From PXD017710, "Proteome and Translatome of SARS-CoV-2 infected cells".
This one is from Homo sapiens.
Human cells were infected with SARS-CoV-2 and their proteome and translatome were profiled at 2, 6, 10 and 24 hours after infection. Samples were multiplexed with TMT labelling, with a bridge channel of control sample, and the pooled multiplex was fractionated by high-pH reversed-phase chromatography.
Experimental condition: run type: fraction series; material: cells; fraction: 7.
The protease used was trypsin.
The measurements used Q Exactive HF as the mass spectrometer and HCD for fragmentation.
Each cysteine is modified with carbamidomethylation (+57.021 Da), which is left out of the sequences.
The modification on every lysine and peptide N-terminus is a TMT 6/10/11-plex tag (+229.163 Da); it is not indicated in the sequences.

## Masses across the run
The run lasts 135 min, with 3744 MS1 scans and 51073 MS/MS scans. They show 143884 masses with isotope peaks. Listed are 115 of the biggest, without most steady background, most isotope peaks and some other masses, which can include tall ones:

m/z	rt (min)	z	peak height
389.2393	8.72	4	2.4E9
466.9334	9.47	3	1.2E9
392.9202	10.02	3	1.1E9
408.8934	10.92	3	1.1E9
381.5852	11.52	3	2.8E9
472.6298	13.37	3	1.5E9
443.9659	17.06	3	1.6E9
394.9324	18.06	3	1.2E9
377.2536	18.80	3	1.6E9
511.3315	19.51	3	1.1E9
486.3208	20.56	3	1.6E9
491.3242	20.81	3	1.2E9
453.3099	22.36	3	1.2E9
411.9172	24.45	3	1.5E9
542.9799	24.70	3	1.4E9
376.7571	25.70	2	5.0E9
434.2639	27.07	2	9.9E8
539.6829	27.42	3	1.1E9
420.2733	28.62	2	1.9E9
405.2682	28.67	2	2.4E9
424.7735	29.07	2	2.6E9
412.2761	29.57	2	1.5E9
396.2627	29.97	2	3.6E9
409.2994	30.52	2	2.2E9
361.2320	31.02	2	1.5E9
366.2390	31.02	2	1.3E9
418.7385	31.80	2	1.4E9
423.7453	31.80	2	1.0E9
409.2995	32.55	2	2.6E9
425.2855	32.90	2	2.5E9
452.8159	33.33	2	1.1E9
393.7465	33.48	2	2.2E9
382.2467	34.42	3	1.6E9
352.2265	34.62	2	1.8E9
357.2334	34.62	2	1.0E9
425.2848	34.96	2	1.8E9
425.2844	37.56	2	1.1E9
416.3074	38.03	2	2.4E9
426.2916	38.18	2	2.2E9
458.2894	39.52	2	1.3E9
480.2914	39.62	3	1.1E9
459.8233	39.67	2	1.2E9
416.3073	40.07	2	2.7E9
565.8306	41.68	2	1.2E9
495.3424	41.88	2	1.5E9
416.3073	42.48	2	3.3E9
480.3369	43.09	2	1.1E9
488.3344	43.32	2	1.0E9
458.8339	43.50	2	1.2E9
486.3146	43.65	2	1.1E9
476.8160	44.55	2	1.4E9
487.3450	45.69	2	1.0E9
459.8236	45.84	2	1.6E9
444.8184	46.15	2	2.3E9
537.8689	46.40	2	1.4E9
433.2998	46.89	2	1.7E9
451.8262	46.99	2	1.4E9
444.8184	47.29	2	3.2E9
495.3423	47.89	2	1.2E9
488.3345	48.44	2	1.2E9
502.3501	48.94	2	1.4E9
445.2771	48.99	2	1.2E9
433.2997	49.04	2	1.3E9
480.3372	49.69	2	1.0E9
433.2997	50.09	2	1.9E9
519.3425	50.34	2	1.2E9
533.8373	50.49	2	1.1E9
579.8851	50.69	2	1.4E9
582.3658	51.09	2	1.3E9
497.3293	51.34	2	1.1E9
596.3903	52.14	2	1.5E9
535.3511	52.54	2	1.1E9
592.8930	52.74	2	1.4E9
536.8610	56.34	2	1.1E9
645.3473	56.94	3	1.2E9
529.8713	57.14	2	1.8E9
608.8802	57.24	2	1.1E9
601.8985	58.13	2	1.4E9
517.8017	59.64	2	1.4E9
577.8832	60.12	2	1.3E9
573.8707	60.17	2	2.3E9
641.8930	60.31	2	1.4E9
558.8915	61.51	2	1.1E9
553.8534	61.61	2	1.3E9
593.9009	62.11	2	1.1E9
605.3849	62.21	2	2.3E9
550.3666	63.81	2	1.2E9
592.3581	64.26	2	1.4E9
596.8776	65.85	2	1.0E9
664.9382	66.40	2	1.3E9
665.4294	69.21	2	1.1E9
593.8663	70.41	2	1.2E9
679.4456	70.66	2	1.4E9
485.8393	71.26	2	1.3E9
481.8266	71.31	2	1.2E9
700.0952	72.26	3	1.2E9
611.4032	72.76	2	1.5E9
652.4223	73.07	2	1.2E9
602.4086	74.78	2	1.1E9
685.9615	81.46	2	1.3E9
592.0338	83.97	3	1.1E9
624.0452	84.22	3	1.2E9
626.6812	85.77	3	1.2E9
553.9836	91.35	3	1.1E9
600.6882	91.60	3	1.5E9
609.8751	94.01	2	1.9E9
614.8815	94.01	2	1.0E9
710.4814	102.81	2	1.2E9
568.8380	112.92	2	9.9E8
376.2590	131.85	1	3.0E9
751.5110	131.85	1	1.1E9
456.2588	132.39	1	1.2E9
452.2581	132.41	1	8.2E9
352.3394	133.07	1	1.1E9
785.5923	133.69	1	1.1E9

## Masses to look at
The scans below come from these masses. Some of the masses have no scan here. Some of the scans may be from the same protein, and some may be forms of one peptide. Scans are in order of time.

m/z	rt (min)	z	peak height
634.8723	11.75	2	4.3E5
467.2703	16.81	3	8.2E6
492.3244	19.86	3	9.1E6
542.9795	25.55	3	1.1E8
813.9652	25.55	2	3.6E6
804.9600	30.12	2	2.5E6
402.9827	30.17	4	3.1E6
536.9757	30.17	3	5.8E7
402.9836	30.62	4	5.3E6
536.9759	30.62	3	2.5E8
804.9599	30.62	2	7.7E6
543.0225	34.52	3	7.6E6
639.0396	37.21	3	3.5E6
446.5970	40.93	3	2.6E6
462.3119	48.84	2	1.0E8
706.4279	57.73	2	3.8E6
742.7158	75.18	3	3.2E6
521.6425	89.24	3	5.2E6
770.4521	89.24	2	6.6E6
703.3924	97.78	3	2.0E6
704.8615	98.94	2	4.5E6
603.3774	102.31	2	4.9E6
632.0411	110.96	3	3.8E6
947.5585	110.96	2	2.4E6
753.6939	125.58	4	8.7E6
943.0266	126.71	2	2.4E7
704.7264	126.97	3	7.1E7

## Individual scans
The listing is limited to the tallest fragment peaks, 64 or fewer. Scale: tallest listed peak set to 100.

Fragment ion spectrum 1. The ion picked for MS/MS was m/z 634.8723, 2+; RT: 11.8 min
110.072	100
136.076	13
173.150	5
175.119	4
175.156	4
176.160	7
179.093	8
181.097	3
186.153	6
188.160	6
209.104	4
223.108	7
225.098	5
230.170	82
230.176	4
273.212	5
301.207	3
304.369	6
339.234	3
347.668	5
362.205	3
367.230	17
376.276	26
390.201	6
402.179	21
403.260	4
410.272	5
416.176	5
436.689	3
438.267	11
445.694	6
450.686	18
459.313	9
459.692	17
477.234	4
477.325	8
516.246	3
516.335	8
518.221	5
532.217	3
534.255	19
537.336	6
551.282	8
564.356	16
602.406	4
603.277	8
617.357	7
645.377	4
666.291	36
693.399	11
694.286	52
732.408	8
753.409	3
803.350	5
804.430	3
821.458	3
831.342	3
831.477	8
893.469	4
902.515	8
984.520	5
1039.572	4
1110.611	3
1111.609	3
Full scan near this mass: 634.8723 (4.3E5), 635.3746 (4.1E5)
Annotated peaks: y1 +K 376.276; y2 +T(-18.01) 459.313; y3 +G 516.335; y4 +E 645.377; y5 +S 732.408; y6 +V 831.477; y7 +A 902.515; b1 +H 367.230; b2 +A 438.267; b3 +V 537.336; b5 +SE 753.409; b7 +GT(-18.01) 893.469; a1 339.234; a2 410.272; H immonium 110.072; cleaved tag 230.170
Assignment: HAVSEGT(-18.01)K 0.85; something unlisted 0.15

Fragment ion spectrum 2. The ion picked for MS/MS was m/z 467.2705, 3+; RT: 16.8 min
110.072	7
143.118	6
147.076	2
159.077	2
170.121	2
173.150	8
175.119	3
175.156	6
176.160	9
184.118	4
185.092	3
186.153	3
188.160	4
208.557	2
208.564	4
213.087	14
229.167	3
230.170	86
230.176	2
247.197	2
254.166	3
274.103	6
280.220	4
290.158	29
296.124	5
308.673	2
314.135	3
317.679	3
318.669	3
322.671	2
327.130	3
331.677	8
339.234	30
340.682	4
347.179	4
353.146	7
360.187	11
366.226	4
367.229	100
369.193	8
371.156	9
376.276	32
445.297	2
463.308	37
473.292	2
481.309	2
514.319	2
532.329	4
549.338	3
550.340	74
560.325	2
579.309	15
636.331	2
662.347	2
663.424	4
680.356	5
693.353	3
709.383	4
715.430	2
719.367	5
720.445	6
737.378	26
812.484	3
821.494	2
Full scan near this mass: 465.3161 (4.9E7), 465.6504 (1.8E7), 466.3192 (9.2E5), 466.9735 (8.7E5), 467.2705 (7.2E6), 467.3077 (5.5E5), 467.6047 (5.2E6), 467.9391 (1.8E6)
Annotated peaks: y1 +K 376.276; y2 +S 463.308; y3 +S 550.340; y4 +I 663.424; y5 +G 720.445; y6 +T 821.494; b1 +H 367.229; b1^2 184.118; b3 +PD 579.309; b3^2 290.158; b4 +T 680.356; b4^2 340.682; b5 +G 737.378; b5^2 369.193; y2-18 445.297; y3-18 532.329; b4-18 662.347; b4-18^2 331.677; b5-18 719.367; b5-18^2 360.187; a1 339.234; a5 709.383; int(TG) 159.077; int(PD-28) 185.092; int(PD) 213.087; int(DTG) 274.103; int(PDT-18) 296.124; int(PDT) 314.135; int(PDTG) 371.156; H immonium 110.072; cleaved tag 230.170
Assignment: HPDTGISSK 0.99

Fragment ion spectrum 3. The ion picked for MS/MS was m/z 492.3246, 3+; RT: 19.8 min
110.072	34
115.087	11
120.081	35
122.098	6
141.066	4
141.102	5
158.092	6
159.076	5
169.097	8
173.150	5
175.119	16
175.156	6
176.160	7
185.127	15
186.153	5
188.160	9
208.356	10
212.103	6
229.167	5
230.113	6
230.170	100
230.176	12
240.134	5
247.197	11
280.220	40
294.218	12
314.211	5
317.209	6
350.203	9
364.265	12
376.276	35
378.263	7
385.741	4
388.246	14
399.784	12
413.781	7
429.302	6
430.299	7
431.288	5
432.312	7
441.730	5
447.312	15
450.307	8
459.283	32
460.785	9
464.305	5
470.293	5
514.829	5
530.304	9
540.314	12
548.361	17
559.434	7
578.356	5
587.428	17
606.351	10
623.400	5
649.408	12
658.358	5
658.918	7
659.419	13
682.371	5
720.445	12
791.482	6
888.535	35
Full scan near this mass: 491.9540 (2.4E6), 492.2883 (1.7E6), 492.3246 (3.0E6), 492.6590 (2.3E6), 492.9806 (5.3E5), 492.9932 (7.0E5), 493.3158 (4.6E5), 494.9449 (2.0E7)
Annotated peaks: y1 +K 376.276; y2 +A 447.312; y3 +T 548.361; y4 +T 649.408; y5 +A 720.445; y6 +A 791.482; y7 +P 888.535; b1 +K 587.428; b1^2 294.218; b3^2 +PA 378.263; b4^2 +A 413.781; b5^2 +T 464.305; b6^2 +T 514.829; y2-18 429.302; a1 559.434; int(PAA) 240.134; cleaved tag 230.170
Assignment: KPAATTAK 0.99

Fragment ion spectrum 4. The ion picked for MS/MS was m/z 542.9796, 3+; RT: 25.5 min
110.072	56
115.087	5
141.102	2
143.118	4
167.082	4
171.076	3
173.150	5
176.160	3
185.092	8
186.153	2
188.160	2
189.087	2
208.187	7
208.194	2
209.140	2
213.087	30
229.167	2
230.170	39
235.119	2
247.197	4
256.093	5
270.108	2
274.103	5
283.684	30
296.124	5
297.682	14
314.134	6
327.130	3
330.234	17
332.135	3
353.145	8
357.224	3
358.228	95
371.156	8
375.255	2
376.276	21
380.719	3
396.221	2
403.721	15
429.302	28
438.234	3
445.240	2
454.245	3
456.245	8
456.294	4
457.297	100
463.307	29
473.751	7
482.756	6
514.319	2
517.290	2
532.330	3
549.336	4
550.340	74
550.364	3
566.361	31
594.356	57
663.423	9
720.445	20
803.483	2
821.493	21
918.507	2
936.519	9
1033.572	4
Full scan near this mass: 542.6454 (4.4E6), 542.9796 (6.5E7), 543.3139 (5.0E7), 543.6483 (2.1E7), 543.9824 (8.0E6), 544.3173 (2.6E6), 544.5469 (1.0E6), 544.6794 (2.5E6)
Relative to scan 2, this peptide measures about 227.13 Da heavier. Shared peaks include scan 2's y1, y2, y3, y4, y5 and y6. Shifted by that mass, divided by the ion's charge: scan 2's b1 to 594.356 (b3 here), b1^2 to 297.682 (b3^2 here), b3^2 to 403.721 (b5^2 here), b4^2 to 454.245 (b6^2 here), b5^2 to 482.756 (b7^2 here).
Annotated peaks: y1 +K 376.276; y2 +S 463.307; y3 +S 550.340; y4 +I 663.423; y5 +G 720.445; y6 +T 821.493; y7 +D 936.519; y8 +P 1033.572; y8^2 517.290; b1 +Q 358.228; b2 +V 457.297; b3 +H 594.356; b3^2 297.682; b5^2 +PD 403.721; b6^2 +T 454.245; b7^2 +G 482.756; y3-18 532.330; y6-18 803.483; y7-18 918.507; b6-18^2 445.240; b7-18^2 473.751; a1 330.234; a2 429.302; a3 566.361; int(PD-28) 185.092; int(PD) 213.087; int(HP) 235.119; int(DTG-18) 256.093; int(DTG) 274.103; int(PDT-18) 296.124; int(PDT) 314.134; int(PDTG) 371.156; H immonium 110.072; cleaved tag 230.170
Assignment: QVHPDTGISSK 0.99

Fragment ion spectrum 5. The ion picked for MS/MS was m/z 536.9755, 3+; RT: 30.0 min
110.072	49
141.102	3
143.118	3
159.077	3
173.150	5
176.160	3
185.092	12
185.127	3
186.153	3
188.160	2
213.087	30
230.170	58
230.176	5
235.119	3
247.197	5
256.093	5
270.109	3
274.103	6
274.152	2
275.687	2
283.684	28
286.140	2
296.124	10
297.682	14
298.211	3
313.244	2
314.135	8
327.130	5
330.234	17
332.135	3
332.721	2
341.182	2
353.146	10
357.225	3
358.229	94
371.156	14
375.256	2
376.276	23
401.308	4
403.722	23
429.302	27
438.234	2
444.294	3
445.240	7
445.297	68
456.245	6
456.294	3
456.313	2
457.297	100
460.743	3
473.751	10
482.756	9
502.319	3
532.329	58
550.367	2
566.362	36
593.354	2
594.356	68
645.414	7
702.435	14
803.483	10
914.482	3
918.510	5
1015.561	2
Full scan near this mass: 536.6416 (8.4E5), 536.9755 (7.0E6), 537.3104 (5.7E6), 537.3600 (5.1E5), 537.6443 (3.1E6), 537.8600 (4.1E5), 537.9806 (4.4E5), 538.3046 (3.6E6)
Compared with scan 4, the neutral mass is about 18.01 Da lighter. Shared peaks include that scan's b1, b2, b3, b3^2, b5^2, b7^2 and y1. Shifted by that mass: scan 4's y2 to 445.297, y3 to 532.329, y4 to 645.414, y5 to 702.435, y6 to 803.483.
Annotated peaks: y1 +K 376.276; y2 +S(-18.01) 445.297; y3 +S 532.329; y4 +I 645.414; y5 +G 702.435; y6 +T 803.483; y7 +D 918.510; y8 +P 1015.561; b1 +Q 358.229; b2 +V 457.297; b3 +H 594.356; b3^2 297.682; b5^2 +PD 403.722; b7^2 +TG 482.756; b6-18^2 445.240; b7-18^2 473.751; a1 330.234; a2 429.302; a3 566.362; int(TG) 159.077; int(PD-28) 185.092; int(PD) 213.087; int(HP) 235.119; int(DTG-18) 256.093; int(DTG) 274.103; int(PDT-18) 296.124; int(PDT) 314.135; int(PDTG) 371.156; H immonium 110.072; cleaved tag 230.170
Assignment: QVHPDTGISS(-18.01)K 0.90

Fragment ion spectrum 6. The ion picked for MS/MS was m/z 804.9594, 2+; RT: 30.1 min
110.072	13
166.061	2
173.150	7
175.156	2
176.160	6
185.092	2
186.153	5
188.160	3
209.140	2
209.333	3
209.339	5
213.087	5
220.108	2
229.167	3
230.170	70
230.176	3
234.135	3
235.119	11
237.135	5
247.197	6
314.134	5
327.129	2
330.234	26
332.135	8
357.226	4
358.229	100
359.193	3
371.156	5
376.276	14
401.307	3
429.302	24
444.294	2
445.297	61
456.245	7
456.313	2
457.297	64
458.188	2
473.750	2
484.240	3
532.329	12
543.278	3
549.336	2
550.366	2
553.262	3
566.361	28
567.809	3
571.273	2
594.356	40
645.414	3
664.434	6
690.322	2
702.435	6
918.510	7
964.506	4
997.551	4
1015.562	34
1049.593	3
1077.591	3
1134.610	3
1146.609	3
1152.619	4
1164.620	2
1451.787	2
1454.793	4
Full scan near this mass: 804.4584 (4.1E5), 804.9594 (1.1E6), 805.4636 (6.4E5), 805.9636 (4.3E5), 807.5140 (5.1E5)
The same neutral mass as scan 5, in a different charge state and at about the same time. The peaks in common include scan 5's b3, y1, y2, y3, y4, y5, y7 and y8.
Annotated peaks: y1 +K 376.276; y2 +S(-18.01) 445.297; y3 +S 532.329; y4 +I 645.414; y5 +G 702.435; y7 +DT 918.510; y8 +P 1015.562; y9 +H 1152.619; b1 +Q 358.229; b2 +V 457.297; b3 +H 594.356; b7 964.506; b8 +I 1077.591; b9 +S 1164.620; y8-18 997.551; y9-18 1134.610; y9-18^2 567.809; b7-18^2 473.750; b9-18 1146.609; a1 330.234; a2 429.302; a3 566.361; a8 1049.593; int(PD-28) 185.092; int(VH-28) 209.140; int(PD) 213.087; int(HP) 235.119; int(VH) 237.135; int(PDT) 314.134; int(TGIS) 359.193; int(PDTG) 371.156; int(PDTGI) 484.240; int(PDTGIS) 571.273; H immonium 110.072; cleaved tag 230.170
Assignment: QVHPDTGISS(-18.01)K 0.90

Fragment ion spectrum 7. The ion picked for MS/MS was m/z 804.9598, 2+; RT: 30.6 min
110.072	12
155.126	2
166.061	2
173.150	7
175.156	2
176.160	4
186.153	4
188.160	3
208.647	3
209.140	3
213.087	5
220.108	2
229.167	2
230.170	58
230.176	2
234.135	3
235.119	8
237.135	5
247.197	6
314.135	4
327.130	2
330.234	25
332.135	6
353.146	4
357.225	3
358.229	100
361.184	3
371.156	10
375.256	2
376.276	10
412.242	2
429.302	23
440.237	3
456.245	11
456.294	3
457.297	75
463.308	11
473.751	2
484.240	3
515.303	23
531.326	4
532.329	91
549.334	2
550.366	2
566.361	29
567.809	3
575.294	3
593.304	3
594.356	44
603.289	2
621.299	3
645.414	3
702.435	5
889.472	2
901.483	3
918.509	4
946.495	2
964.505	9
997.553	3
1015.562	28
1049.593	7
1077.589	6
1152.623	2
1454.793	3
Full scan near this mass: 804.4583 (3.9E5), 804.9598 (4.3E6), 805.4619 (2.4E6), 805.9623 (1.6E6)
Same neutral mass as scan 5, in a different charge state. A modification may sit on another residue here, which would move the fragments between the two sites. Recurring here: that scan's b2, b3, y1, y3, y4, y5, y7 and y8.
Annotated peaks: y1 +K 376.276; y2 +S 463.308; y3 +S(-18.01) 532.329; y4 +I 645.414; y5 +G 702.435; y7 +DT 918.509; y8 +P 1015.562; y9 +H 1152.623; b1 +Q 358.229; b2 +V 457.297; b3 +H 594.356; b7 964.505; b8 +I 1077.589; y3-17 515.303; y7-17 901.483; y8-18 997.553; y9-18^2 567.809; b6-18 889.472; b7-18 946.495; b7-18^2 473.751; a1 330.234; a2 429.302; a3 566.361; a8 1049.593; int(VH-28) 209.140; int(PD) 213.087; int(HP) 235.119; int(VH) 237.135; int(PDT) 314.135; int(PDTG) 371.156; int(PDTGI) 484.240; H immonium 110.072; cleaved tag 230.170
Assignment: QVHPDTGIS(-18.01)SK 0.90

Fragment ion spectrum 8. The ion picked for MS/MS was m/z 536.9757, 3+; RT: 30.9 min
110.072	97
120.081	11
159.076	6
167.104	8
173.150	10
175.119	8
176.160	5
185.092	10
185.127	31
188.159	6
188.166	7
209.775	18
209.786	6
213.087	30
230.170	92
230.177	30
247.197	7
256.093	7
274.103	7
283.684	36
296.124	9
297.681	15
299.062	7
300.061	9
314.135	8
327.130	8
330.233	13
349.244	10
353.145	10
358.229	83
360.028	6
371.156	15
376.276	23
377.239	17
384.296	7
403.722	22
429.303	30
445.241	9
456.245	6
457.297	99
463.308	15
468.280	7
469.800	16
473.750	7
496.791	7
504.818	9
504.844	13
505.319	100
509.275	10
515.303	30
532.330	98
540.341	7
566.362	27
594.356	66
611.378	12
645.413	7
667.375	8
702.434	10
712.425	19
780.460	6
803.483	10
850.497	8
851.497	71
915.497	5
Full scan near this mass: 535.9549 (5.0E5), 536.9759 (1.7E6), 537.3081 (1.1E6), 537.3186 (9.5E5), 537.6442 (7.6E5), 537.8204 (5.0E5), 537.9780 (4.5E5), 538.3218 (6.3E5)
Same neutral mass as scan 7, at another charge and at about the same time. Recurring here: that scan's b1, b2, b3, y1, y2, y3, y4 and y5.
Annotated peaks: y1 +K 376.276; y2 +S 463.308; y3 +S(-18.01) 532.330; y4 +I 645.413; y5 +G 702.434; y6 +T 803.483; b1 +Q 358.229; b2 +V 457.297; b3 +H 594.356; b3^2 297.681; b5^2 +PD 403.722; y3-17 515.303; b6-18^2 445.241; b7-18^2 473.750; a1 330.233; a2 429.303; a3 566.362; int(TG) 159.076; int(PD-28) 185.092; int(PD) 213.087; int(DTG-18) 256.093; int(DTG) 274.103; int(PDT-18) 296.124; int(PDT) 314.135; int(PDTG) 371.156; H immonium 110.072; cleaved tag 230.170
Assignment: QVHPDTGIS(-18.01)SK 0.90

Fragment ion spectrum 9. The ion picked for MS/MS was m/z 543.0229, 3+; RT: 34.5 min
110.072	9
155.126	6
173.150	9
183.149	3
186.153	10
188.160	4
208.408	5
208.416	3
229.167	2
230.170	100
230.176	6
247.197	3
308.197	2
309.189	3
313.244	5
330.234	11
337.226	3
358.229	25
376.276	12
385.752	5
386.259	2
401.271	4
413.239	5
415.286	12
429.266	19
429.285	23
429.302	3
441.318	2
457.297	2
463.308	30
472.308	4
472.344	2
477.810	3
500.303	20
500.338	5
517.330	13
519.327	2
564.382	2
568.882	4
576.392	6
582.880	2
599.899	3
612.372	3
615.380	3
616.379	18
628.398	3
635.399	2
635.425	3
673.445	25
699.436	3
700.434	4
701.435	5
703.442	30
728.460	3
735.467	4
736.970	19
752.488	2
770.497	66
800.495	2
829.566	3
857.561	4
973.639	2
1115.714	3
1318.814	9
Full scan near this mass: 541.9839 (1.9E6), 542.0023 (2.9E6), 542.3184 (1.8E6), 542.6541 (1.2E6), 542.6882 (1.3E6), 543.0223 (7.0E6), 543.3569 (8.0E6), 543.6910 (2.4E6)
Annotated peaks: y1 +K 376.276; y2 +S 463.308; y3 +I 576.392; y4 +P 673.445; y4^2 337.226; y5 +P 770.497; y5^2 385.752; y6^2 +K 564.382; y7^2 +A 599.899; b1 +Q 358.229; b2 +A 429.266; b3 +A 500.303; b4 +K 857.561; b4^2 429.285; b5^2 +P 477.810; b7^2 +PI 582.880; y5-18 752.488; b6-18^2 517.330; a1 330.234; a2 401.271; a3 472.308; a4 829.566; int(PPI) 308.197; int(AK) 429.302; int(AAK) 500.338; cleaved tag 230.170
Assignment: QAAKPPISK 0.99

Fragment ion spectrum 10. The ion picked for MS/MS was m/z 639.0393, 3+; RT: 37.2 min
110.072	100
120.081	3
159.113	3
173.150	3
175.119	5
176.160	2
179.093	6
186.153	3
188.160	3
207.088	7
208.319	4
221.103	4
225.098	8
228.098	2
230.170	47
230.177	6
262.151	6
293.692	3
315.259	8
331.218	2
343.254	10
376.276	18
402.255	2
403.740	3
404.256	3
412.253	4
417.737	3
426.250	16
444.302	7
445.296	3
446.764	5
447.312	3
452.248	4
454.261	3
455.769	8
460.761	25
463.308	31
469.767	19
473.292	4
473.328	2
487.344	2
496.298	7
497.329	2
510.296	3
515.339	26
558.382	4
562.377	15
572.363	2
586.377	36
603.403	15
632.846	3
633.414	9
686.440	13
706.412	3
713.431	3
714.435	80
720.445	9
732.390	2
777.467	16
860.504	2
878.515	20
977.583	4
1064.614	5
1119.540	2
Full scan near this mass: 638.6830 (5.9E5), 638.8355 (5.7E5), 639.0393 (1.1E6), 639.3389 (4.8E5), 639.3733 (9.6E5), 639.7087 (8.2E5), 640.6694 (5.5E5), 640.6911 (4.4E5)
Annotated peaks: y1 +K 376.276; y2 +S 463.308; y3 +V 562.377; y4 +A 633.414; y5 +S 720.445; y6 +G 777.467; y7 +T 878.515; y8 +V 977.583; y9 +S 1064.614; b1 +I 343.254; b2 +T 444.302; b3 +A 515.339; b4 +A 586.377; b5 +Q 714.435; b6^2 +H 426.250; b7^2 +S 469.767; y2-18 445.296; y7-18 860.504; b3-18 497.329; b6-17^2 417.737; b7-18^2 460.761; b8-18^2 510.296; b11-18^2 632.846; a1 315.259; a3 487.344; a4 558.382; a5 686.440; int(HS-18) 207.088; int(HS) 225.098; H immonium 110.072; cleaved tag 230.170
Assignment: ITAAQHSVTGSAVSK 0.99

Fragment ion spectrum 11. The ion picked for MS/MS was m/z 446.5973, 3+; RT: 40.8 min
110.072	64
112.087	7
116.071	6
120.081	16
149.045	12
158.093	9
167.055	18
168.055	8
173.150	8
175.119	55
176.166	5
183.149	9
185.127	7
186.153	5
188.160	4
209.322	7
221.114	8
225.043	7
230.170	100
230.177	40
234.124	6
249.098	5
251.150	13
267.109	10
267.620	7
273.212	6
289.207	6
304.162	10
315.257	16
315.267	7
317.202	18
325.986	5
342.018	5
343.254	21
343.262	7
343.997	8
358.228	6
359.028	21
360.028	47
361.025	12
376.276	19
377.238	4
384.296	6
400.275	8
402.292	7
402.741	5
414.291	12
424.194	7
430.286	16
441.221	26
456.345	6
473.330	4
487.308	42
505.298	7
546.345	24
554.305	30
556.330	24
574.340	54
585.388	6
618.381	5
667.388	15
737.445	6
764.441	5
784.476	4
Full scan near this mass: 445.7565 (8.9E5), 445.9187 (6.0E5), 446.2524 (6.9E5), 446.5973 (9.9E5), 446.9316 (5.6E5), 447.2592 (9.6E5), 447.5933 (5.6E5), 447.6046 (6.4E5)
Annotated peaks: y1 +R 175.119; y2 +E 304.162; y3 +H 441.221; y3^2 221.114; y4 +L 554.305; y5 +L 667.388; y6 +P 764.441; b1 +S 317.202; b2 +L 430.286; b3 +G 487.308; b4 +S 574.340; b6 +PL 784.476; y1-17 158.093; y3-17 424.194; b4-18 556.330; a1 289.207; a2 402.292; a4 546.345; int(HE-18) 249.098; int(LH) 251.150; int(HE) 267.109; H immonium 110.072; R-17 immonium 112.087; cleaved tag 230.170
Assignment: SLGSPLLHER 0.99

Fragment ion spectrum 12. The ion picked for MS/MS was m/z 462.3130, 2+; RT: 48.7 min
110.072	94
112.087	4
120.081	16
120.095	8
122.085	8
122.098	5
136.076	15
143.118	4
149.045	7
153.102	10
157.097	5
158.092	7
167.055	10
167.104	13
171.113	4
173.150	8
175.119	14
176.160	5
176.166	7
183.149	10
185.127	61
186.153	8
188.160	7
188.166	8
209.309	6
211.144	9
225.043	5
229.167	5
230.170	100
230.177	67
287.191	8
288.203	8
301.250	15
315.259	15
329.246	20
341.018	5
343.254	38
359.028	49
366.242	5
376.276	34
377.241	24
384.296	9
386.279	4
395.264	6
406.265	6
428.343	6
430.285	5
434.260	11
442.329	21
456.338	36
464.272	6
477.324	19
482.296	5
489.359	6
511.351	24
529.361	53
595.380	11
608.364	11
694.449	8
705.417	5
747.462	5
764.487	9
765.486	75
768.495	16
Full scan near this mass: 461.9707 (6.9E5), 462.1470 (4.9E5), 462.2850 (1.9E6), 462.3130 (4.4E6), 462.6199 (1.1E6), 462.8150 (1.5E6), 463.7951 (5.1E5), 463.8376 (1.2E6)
Annotated peaks: none made
Assignment: unknown

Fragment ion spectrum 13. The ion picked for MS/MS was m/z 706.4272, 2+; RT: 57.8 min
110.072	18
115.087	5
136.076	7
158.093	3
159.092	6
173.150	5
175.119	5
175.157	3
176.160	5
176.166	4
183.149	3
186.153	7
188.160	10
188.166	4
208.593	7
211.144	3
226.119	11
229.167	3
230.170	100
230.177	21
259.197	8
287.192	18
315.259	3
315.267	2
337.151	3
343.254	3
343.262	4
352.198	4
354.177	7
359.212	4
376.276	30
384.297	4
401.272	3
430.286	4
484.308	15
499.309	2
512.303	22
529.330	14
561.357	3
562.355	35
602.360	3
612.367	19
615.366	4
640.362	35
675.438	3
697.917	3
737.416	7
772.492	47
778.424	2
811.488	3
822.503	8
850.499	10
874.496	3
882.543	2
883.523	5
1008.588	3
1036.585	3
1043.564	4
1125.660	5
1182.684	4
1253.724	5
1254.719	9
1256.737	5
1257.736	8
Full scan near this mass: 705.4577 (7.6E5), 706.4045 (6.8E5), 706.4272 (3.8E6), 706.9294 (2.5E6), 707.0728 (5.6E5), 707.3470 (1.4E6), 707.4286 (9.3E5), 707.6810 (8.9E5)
Annotated peaks: y1 +K 376.276; y2 +W 562.355; y3 +I 675.438; y4 +P 772.492; y7 +PQQ 1125.660; b1 +G 287.192; b3 +PQ 512.303; b4 +Q 640.362; b5 +P 737.416; b6 +I 850.499; b7 +W 1036.585; y5-17 883.523; a1 259.197; a3 484.308; a4 612.367; a6 822.503; a7 1008.588; parent-17^2 697.917; int(PI-28) 183.149; int(PI) 211.144; int(PQ) 226.119; int(PQQ) 354.177; W immonium 159.092; cleaved tag 230.170
Assignment: GPQQPIWK 0.99

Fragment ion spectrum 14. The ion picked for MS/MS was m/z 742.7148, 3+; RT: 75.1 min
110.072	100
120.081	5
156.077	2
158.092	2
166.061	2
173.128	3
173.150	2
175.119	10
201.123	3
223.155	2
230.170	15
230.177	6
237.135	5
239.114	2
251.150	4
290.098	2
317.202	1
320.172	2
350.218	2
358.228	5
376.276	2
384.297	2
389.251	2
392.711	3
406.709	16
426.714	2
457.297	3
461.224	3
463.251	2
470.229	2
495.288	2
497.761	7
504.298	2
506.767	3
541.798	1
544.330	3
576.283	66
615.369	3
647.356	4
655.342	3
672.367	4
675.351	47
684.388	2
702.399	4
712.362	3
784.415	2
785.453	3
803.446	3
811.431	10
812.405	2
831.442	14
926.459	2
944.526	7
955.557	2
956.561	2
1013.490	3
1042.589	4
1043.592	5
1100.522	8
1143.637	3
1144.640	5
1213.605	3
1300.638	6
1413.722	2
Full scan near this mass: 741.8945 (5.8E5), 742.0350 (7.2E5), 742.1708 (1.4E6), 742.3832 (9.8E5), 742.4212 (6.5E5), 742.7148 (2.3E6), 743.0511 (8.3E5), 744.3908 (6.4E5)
Annotated peaks: y1 +R 175.119; y6 712.362; y7 +V 811.431; y8 +D 926.459; y9 +S 1013.490; y10 +S 1100.522; y11 +I 1213.605; y12 +S 1300.638; y13 +L 1413.722; b1 +S 317.202; b4 +SGD 576.283; b5 +V 675.351; b6 +H 812.405; b6^2 406.709; b7^2 +L 463.251; b8^2 +S 506.767; y1-17 158.092; b8-18^2 497.761; a5 647.356; a6 784.415; int(LS-28) 173.128; int(LS) 201.123; int(HL-28) 223.155; int(VH) 237.135; int(HL) 251.150; int(SSD) 290.098; int(VHL) 350.218; H immonium 110.072; F immonium 120.081; cleaved tag 230.170
Assignment: SSGDVHLSISSDVSTFTTR via the M+1 peak 0.99

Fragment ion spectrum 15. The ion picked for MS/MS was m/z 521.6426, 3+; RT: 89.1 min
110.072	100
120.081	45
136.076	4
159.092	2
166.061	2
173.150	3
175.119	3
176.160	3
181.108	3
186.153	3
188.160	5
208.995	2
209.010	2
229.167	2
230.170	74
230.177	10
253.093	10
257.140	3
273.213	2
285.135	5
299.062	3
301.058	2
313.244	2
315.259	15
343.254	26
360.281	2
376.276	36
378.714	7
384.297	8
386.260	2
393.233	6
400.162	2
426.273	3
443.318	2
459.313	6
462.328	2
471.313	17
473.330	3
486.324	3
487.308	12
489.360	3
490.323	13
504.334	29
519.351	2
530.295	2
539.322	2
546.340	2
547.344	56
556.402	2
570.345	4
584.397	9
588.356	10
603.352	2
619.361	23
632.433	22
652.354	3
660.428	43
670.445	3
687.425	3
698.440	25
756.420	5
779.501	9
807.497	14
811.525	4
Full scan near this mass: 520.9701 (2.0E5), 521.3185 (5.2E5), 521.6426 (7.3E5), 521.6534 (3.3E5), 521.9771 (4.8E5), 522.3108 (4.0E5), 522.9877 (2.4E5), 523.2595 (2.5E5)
Annotated peaks: y1 +K 376.276; y2 +Q 504.334; y3 +D 619.361; y4 +H 756.420; y4^2 378.714; b1 +I 343.254; b2 +F 490.323; b3 +G 547.344; b4 +L 660.428; b5 +F 807.497; b7^2 +HD 530.295; y2-18 486.324; y2-17 487.308; a1 315.259; a2 462.328; a3 519.351; a4 632.433; a5 779.501; int(HD) 253.093; int(FH-28) 257.140; int(FH) 285.135; int(FHD) 400.162; H immonium 110.072; F immonium 120.081; cleaved tag 230.170
Assignment: IFGLFHDQK 0.99

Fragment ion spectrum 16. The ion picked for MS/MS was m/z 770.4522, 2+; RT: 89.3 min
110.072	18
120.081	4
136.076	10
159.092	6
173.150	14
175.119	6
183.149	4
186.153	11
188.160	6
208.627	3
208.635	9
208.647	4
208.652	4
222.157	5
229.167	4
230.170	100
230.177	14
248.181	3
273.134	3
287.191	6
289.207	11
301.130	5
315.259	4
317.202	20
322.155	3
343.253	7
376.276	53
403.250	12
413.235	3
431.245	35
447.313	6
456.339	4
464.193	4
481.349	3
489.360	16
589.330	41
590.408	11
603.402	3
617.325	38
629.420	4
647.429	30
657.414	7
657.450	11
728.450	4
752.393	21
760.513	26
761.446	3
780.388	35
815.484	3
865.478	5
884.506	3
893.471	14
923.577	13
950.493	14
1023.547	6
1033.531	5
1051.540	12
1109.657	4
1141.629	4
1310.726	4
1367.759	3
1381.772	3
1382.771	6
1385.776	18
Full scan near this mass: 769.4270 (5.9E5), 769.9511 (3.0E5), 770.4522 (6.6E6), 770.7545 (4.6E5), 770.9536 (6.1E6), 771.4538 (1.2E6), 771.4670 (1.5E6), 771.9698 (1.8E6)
Annotated peaks: y1 +K 376.276; y2 +I 489.360; y3 +T 590.408; y4 +G 647.429; y5 +L 760.513; y6 +Y 923.577; y7 +W 1109.657; b1 +S 317.202; b2 +N 431.245; b3 +W 617.325; b4 +Y 780.388; b5 +L 893.471; b6 +G 950.493; b7 +T 1051.540; y4-18 629.420; b2-18 413.235; b7-18 1033.531; a1 289.207; a2 403.250; a3 589.330; a4 752.393; a5 865.478; a7 1023.547; parent-18^2 761.446; int(NW-28) 273.134; int(NW) 301.130; int(NWY) 464.193; Y immonium 136.076; W immonium 159.092; cleaved tag 230.170
Assignment: SNWYLGTIK 0.99

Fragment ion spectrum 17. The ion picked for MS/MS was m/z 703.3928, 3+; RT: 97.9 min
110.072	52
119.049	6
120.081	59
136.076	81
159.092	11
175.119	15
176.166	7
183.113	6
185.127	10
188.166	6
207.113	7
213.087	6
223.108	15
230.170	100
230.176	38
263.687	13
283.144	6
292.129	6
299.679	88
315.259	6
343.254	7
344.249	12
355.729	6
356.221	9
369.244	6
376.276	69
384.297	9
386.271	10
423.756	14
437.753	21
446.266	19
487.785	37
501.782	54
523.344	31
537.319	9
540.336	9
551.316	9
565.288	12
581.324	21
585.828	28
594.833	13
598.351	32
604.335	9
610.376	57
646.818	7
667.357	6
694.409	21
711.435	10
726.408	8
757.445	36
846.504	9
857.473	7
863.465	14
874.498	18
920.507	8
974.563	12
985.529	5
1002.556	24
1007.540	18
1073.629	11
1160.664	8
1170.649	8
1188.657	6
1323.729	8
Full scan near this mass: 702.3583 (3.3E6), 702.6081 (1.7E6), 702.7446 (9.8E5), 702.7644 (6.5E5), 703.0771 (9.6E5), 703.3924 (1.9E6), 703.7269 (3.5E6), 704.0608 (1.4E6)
Annotated peaks: y1 +K 376.276; y2 +F 523.344; y3 +S 610.376; y4 +F 757.445; y5 +Y 920.507; y6 +S 1007.540; b1 +R 386.271; b3 +PD 598.351; b3^2 299.679; b4 +I 711.435; b4^2 356.221; b5 +Y 874.498; b5^2 437.753; b6 +Q 1002.556; b6^2 501.782; b7^2 +V 551.316; b8 +S 1188.657; b8^2 594.833; b3-17 581.324; b4-17 694.409; b5-17 857.473; b6-17 985.529; b8-18 1170.649; b8-18^2 585.828; b9-18^2 667.357; a5 846.504; a6 974.563; a8 1160.664; int(PD) 213.087; int(YQ) 292.129; F immonium 120.081; Y immonium 136.076; cleaved tag 230.170
Assignment: RPDIYQVSYFSFK 0.99

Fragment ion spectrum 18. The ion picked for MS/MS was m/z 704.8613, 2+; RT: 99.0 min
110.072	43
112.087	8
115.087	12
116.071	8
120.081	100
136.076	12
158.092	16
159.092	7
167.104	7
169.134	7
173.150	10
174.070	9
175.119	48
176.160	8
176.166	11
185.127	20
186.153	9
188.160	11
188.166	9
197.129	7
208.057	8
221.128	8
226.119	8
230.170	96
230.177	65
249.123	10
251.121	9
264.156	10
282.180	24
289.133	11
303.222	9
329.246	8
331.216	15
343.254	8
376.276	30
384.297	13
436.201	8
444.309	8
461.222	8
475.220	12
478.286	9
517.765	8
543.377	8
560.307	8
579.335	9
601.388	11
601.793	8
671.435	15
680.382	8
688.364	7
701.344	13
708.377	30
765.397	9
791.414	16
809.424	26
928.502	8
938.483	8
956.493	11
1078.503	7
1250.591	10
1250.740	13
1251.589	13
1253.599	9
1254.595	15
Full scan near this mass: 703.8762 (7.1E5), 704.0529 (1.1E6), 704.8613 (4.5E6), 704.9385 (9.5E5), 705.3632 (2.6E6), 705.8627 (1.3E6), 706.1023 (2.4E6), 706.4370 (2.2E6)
Annotated peaks: y1 +R 175.119; y5 701.344; y8 +FTE 1078.503; b1 +T 331.216; b2 +F 478.286; b3 +T 579.335; b4 +E 708.377; b5 +T 809.424; b6 +F 956.493; y1-17 158.092; y2-17 289.133; y3-17 436.201; b5-18 791.414; b6-18 938.483; a1 303.222; a4 680.382; a6 928.502; R-17 immonium 112.087; F immonium 120.081; cleaved tag 230.170
Assignment: TFTETFFMR 0.99

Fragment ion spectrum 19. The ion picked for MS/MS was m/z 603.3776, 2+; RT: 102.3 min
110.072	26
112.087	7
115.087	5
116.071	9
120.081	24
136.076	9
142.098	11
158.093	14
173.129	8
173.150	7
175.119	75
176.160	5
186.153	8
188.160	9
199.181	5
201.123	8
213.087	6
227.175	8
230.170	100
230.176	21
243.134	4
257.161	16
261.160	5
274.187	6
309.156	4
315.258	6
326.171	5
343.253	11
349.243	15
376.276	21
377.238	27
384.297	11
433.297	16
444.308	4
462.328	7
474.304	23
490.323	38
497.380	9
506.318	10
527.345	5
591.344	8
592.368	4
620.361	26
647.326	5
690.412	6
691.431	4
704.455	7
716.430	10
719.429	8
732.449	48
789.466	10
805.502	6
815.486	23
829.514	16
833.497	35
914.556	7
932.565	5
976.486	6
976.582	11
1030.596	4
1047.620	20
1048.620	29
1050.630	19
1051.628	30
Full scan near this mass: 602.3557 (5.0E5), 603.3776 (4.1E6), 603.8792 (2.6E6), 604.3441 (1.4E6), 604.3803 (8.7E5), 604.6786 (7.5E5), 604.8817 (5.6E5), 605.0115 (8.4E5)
Annotated peaks: y1 +R 175.119; y2 +V 274.187; y4 +TV 474.304; y6 +LE 716.430; y7 +L 829.514; b1 +F 377.238; b2 +L 490.323; b4 +LE 732.449; b5 +T 833.497; b6 +V 932.565; y1-17 158.093; y2-17 257.161; b5-18 815.486; b6-18 914.556; a1 349.243; a2 462.328; a4 704.455; a5 805.502; int(TV-28) 173.129; int(LL-28) 199.181; int(TV) 201.123; int(LL) 227.175; int(LE) 243.134; R-17 immonium 112.087; F immonium 120.081; cleaved tag 230.170
Assignment: FLLETVVR 0.99

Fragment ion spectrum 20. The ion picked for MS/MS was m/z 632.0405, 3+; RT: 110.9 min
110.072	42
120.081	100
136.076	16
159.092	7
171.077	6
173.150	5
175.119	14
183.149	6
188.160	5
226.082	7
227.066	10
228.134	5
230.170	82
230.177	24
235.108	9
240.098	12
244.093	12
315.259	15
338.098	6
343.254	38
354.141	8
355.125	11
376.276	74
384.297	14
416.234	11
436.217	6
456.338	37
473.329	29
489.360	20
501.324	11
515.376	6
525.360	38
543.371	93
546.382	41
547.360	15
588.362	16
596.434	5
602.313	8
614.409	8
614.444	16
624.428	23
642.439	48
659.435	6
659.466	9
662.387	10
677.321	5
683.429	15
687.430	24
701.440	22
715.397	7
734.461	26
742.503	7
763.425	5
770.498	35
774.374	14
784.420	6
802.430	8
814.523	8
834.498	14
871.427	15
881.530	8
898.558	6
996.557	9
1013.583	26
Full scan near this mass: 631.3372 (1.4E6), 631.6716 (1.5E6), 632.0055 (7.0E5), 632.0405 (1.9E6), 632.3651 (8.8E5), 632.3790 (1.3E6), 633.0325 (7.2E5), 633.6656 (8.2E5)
Annotated peaks: y1 +K 376.276; y2 +L 489.360; y3 +G 546.382; y5 +TS 734.461; y6 +F 881.530; y7 +D 996.557; b1 +L 343.254; b2 +L 456.338; b3 +S 543.371; b4 +V 642.439; b5 +Q 770.498; b6 +Q 898.558; b7 +D 1013.583; b3-18 525.360; b4-18 624.428; a1 315.259; a3 515.376; a4 614.444; a5 742.503; int(VQ) 228.134; int(QD) 244.093; F immonium 120.081; cleaved tag 230.170
Assignment: LLSVQQDFTSGLK 0.99

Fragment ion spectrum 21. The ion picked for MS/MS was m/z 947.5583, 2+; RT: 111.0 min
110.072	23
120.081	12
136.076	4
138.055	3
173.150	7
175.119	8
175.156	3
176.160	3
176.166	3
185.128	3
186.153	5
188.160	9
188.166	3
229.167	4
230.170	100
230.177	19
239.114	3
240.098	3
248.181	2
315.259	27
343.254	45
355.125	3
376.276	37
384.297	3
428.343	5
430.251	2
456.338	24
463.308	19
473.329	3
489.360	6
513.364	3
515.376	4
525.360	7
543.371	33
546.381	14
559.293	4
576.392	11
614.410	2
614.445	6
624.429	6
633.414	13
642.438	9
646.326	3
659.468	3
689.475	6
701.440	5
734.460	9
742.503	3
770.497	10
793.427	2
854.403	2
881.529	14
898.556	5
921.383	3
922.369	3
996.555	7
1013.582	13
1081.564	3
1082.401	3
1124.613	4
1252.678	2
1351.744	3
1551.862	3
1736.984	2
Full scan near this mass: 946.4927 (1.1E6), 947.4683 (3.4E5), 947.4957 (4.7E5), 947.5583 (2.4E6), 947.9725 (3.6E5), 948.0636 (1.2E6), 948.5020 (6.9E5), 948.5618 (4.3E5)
Same neutral mass as scan 20, in a different charge state and at about the same time. Shared peaks include that scan's b6, b7, y1, y2, y3, y5, y6 and y7.
Annotated peaks: y1 +K 376.276; y2 +L 489.360; y3 +G 546.381; y4 +S 633.414; y5 +T 734.460; y6 +F 881.529; y7 +D 996.555; y8 +Q 1124.613; y9 +Q 1252.678; y10 +V 1351.744; y12 +LS 1551.862; b1 +L 343.254; b2 +L 456.338; b3 +S 543.371; b4 +V 642.438; b5 +Q 770.497; b6 +Q 898.556; b7 +D 1013.582; b3-18 525.360; b4-18 624.429; a1 315.259; a2 428.343; a3 515.376; a4 614.445; a5 742.503; F immonium 120.081; cleaved tag 230.170
Assignment: LLSVQQDFTSGLK 0.99

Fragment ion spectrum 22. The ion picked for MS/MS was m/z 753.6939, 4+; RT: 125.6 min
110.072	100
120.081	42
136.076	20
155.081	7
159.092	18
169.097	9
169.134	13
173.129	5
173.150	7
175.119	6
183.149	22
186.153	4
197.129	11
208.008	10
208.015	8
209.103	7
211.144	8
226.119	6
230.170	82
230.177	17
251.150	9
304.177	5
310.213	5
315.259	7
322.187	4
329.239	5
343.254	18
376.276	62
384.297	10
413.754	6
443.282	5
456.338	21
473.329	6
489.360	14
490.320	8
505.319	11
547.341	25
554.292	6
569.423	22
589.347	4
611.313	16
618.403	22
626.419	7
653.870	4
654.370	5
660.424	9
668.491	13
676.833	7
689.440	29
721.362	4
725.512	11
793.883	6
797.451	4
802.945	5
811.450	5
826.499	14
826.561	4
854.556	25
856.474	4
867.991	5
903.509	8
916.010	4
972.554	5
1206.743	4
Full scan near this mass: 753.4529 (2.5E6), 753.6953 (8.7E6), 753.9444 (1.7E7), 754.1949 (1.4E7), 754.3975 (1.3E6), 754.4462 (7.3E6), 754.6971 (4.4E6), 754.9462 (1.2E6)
Annotated peaks: y1 +K 376.276; y2 +E 505.319; y3 +L 618.403; y4 +A 689.440; y5 +H 826.499; y5^2 413.754; y9 1206.743; b1 +I 343.254; b2 +L 456.338; b3 +I 569.423; b4 +V 668.491; b5 +G 725.512; b6 +E 854.556; b14^2 811.450; b15^2 +L 867.991; b16^2 +A 903.509; a1 315.259; a6 826.561; int(PG) 155.081; int(AP) 169.097; int(HA) 209.103; int(HL) 251.150; int(HLA) 322.187; int(PAVIHA) 589.347; H immonium 110.072; F immonium 120.081; cleaved tag 230.170
Assignment: ILIVGEPGFGQGSHLAPAVIHALEK 0.99

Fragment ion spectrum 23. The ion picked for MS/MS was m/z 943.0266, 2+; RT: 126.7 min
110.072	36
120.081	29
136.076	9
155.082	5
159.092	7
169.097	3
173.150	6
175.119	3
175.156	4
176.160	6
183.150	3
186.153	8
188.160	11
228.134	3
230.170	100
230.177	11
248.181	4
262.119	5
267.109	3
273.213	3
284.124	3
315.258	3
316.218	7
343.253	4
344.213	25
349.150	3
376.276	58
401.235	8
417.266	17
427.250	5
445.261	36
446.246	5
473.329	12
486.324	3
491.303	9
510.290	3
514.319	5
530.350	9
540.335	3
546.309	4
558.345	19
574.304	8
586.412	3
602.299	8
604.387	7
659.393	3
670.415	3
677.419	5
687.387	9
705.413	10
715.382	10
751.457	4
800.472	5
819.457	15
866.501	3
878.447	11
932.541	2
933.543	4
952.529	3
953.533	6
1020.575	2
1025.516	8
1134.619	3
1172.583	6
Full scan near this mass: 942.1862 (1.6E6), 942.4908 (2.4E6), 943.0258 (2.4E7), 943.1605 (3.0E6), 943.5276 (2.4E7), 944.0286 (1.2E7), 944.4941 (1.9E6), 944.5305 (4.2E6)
Annotated peaks: y1 +K 376.276; y2 +D 491.303; y3 +L 604.387; y4 +F 751.457; b1 +N 344.213; b2 +T 445.261; b3 +L 558.345; b4 +F 705.413; b5 +N 819.457; b6 +L 932.541; b2-18 427.250; b3-18 540.335; a1 316.218; a2 417.266; a3 530.350; a4 677.419; int(NL) 228.134; int(FN) 262.119; F immonium 120.081; cleaved tag 230.170
Assignment: NTLFNLSN(+0.98)FLDK 0.85; NTLFNLSNFLDK via the M+1 peak 0.05
Either deamidation, or the instrument picked a heavier isotope.

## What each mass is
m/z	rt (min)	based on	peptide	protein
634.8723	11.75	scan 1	HAVSEGT(-18.01)K	H2BC5 (or a close relative)
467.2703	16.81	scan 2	HPDTGISSK	H2BC5 (or a close relative)
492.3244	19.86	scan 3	KPAATTAK	ATAD2
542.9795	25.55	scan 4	QVHPDTGISSK	H2BC5 (or a close relative)
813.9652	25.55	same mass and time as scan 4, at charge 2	QVHPDTGISSK	H2BC5 (or a close relative)
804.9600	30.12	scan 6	QVHPDTGISS(-18.01)K	H2BC5 (or a close relative)
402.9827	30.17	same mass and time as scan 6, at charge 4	QVHPDTGISS(-18.01)K	H2BC5 (or a close relative)
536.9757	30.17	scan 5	QVHPDTGISS(-18.01)K	H2BC5 (or a close relative)
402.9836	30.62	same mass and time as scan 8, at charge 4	QVHPDTGIS(-18.01)SK	H2BC5 (or a close relative)
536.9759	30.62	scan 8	QVHPDTGIS(-18.01)SK	H2BC5 (or a close relative)
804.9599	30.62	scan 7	QVHPDTGIS(-18.01)SK	H2BC5 (or a close relative)
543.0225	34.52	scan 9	QAAKPPISK	ATAD2
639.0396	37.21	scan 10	ITAAQHSVTGSAVSK	PICALM
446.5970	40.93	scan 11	SLGSPLLHER	TANK
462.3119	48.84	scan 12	not assigned	-
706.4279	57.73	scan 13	GPQQPIWK	TANK
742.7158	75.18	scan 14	SSGDVHLSISSDVSTFTTR via the M+1 peak	PICALM
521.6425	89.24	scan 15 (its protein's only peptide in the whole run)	IFGLFHDQK	GUCY2C (rests on one peptide)
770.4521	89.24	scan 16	SNWYLGTIK	ATAD2
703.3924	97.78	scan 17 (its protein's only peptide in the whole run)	RPDIYQVSYFSFK	AAK1 (rests on one peptide)
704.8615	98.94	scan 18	TFTETFFMR	RABGAP1L
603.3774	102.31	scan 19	FLLETVVR	RABGAP1L
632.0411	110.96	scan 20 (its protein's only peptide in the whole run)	LLSVQQDFTSGLK	DTNBP1 (rests on one peptide)
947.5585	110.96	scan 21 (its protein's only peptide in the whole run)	LLSVQQDFTSGLK	DTNBP1 (rests on one peptide)
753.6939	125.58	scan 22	ILIVGEPGFGQGSHLAPAVIHALEK	ATAD2
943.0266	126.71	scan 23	NTLFNLSN(+0.98)FLDK	PICALM (or a close relative)
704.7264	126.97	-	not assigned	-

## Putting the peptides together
- Scans 1, 2, 4, 5, 6, 7 and 8: 3 peptides of Histone H2B type 1-D (H2BC5, P58876). These scans cover residues 48-58 and 110-117 of its 126 residues. Each could also come from a close relative.
- Scans 3, 9, 16 and 22: 4 peptides of ATPase family AAA domain-containing protein 2 (ATAD2, Q6PL18). These scans cover residues 48-55, 795-819, 940-948 and 1170-1178 of its 1390 residues.
- Scans 10, 14 and 23: 3 peptides of Phosphatidylinositol-binding clathrin assembly protein (PICALM, Q13492). These scans cover residues 10-24, 101-112 and 443-461 of its 652 residues. 1 of the peptides could also come from a close relative.
- Scans 11 and 13: 2 peptides of TRAF family member-associated NF-kappa-B activator (TANK, Q92844). These scans cover residues 126-135 and 364-371 of its 425 residues.
- Scans 18 and 19: 2 peptides of Rab GTPase-activating protein 1-like (RABGAP1L, Q5R372). These scans cover residues 408-415 and 430-438 of its 815 residues.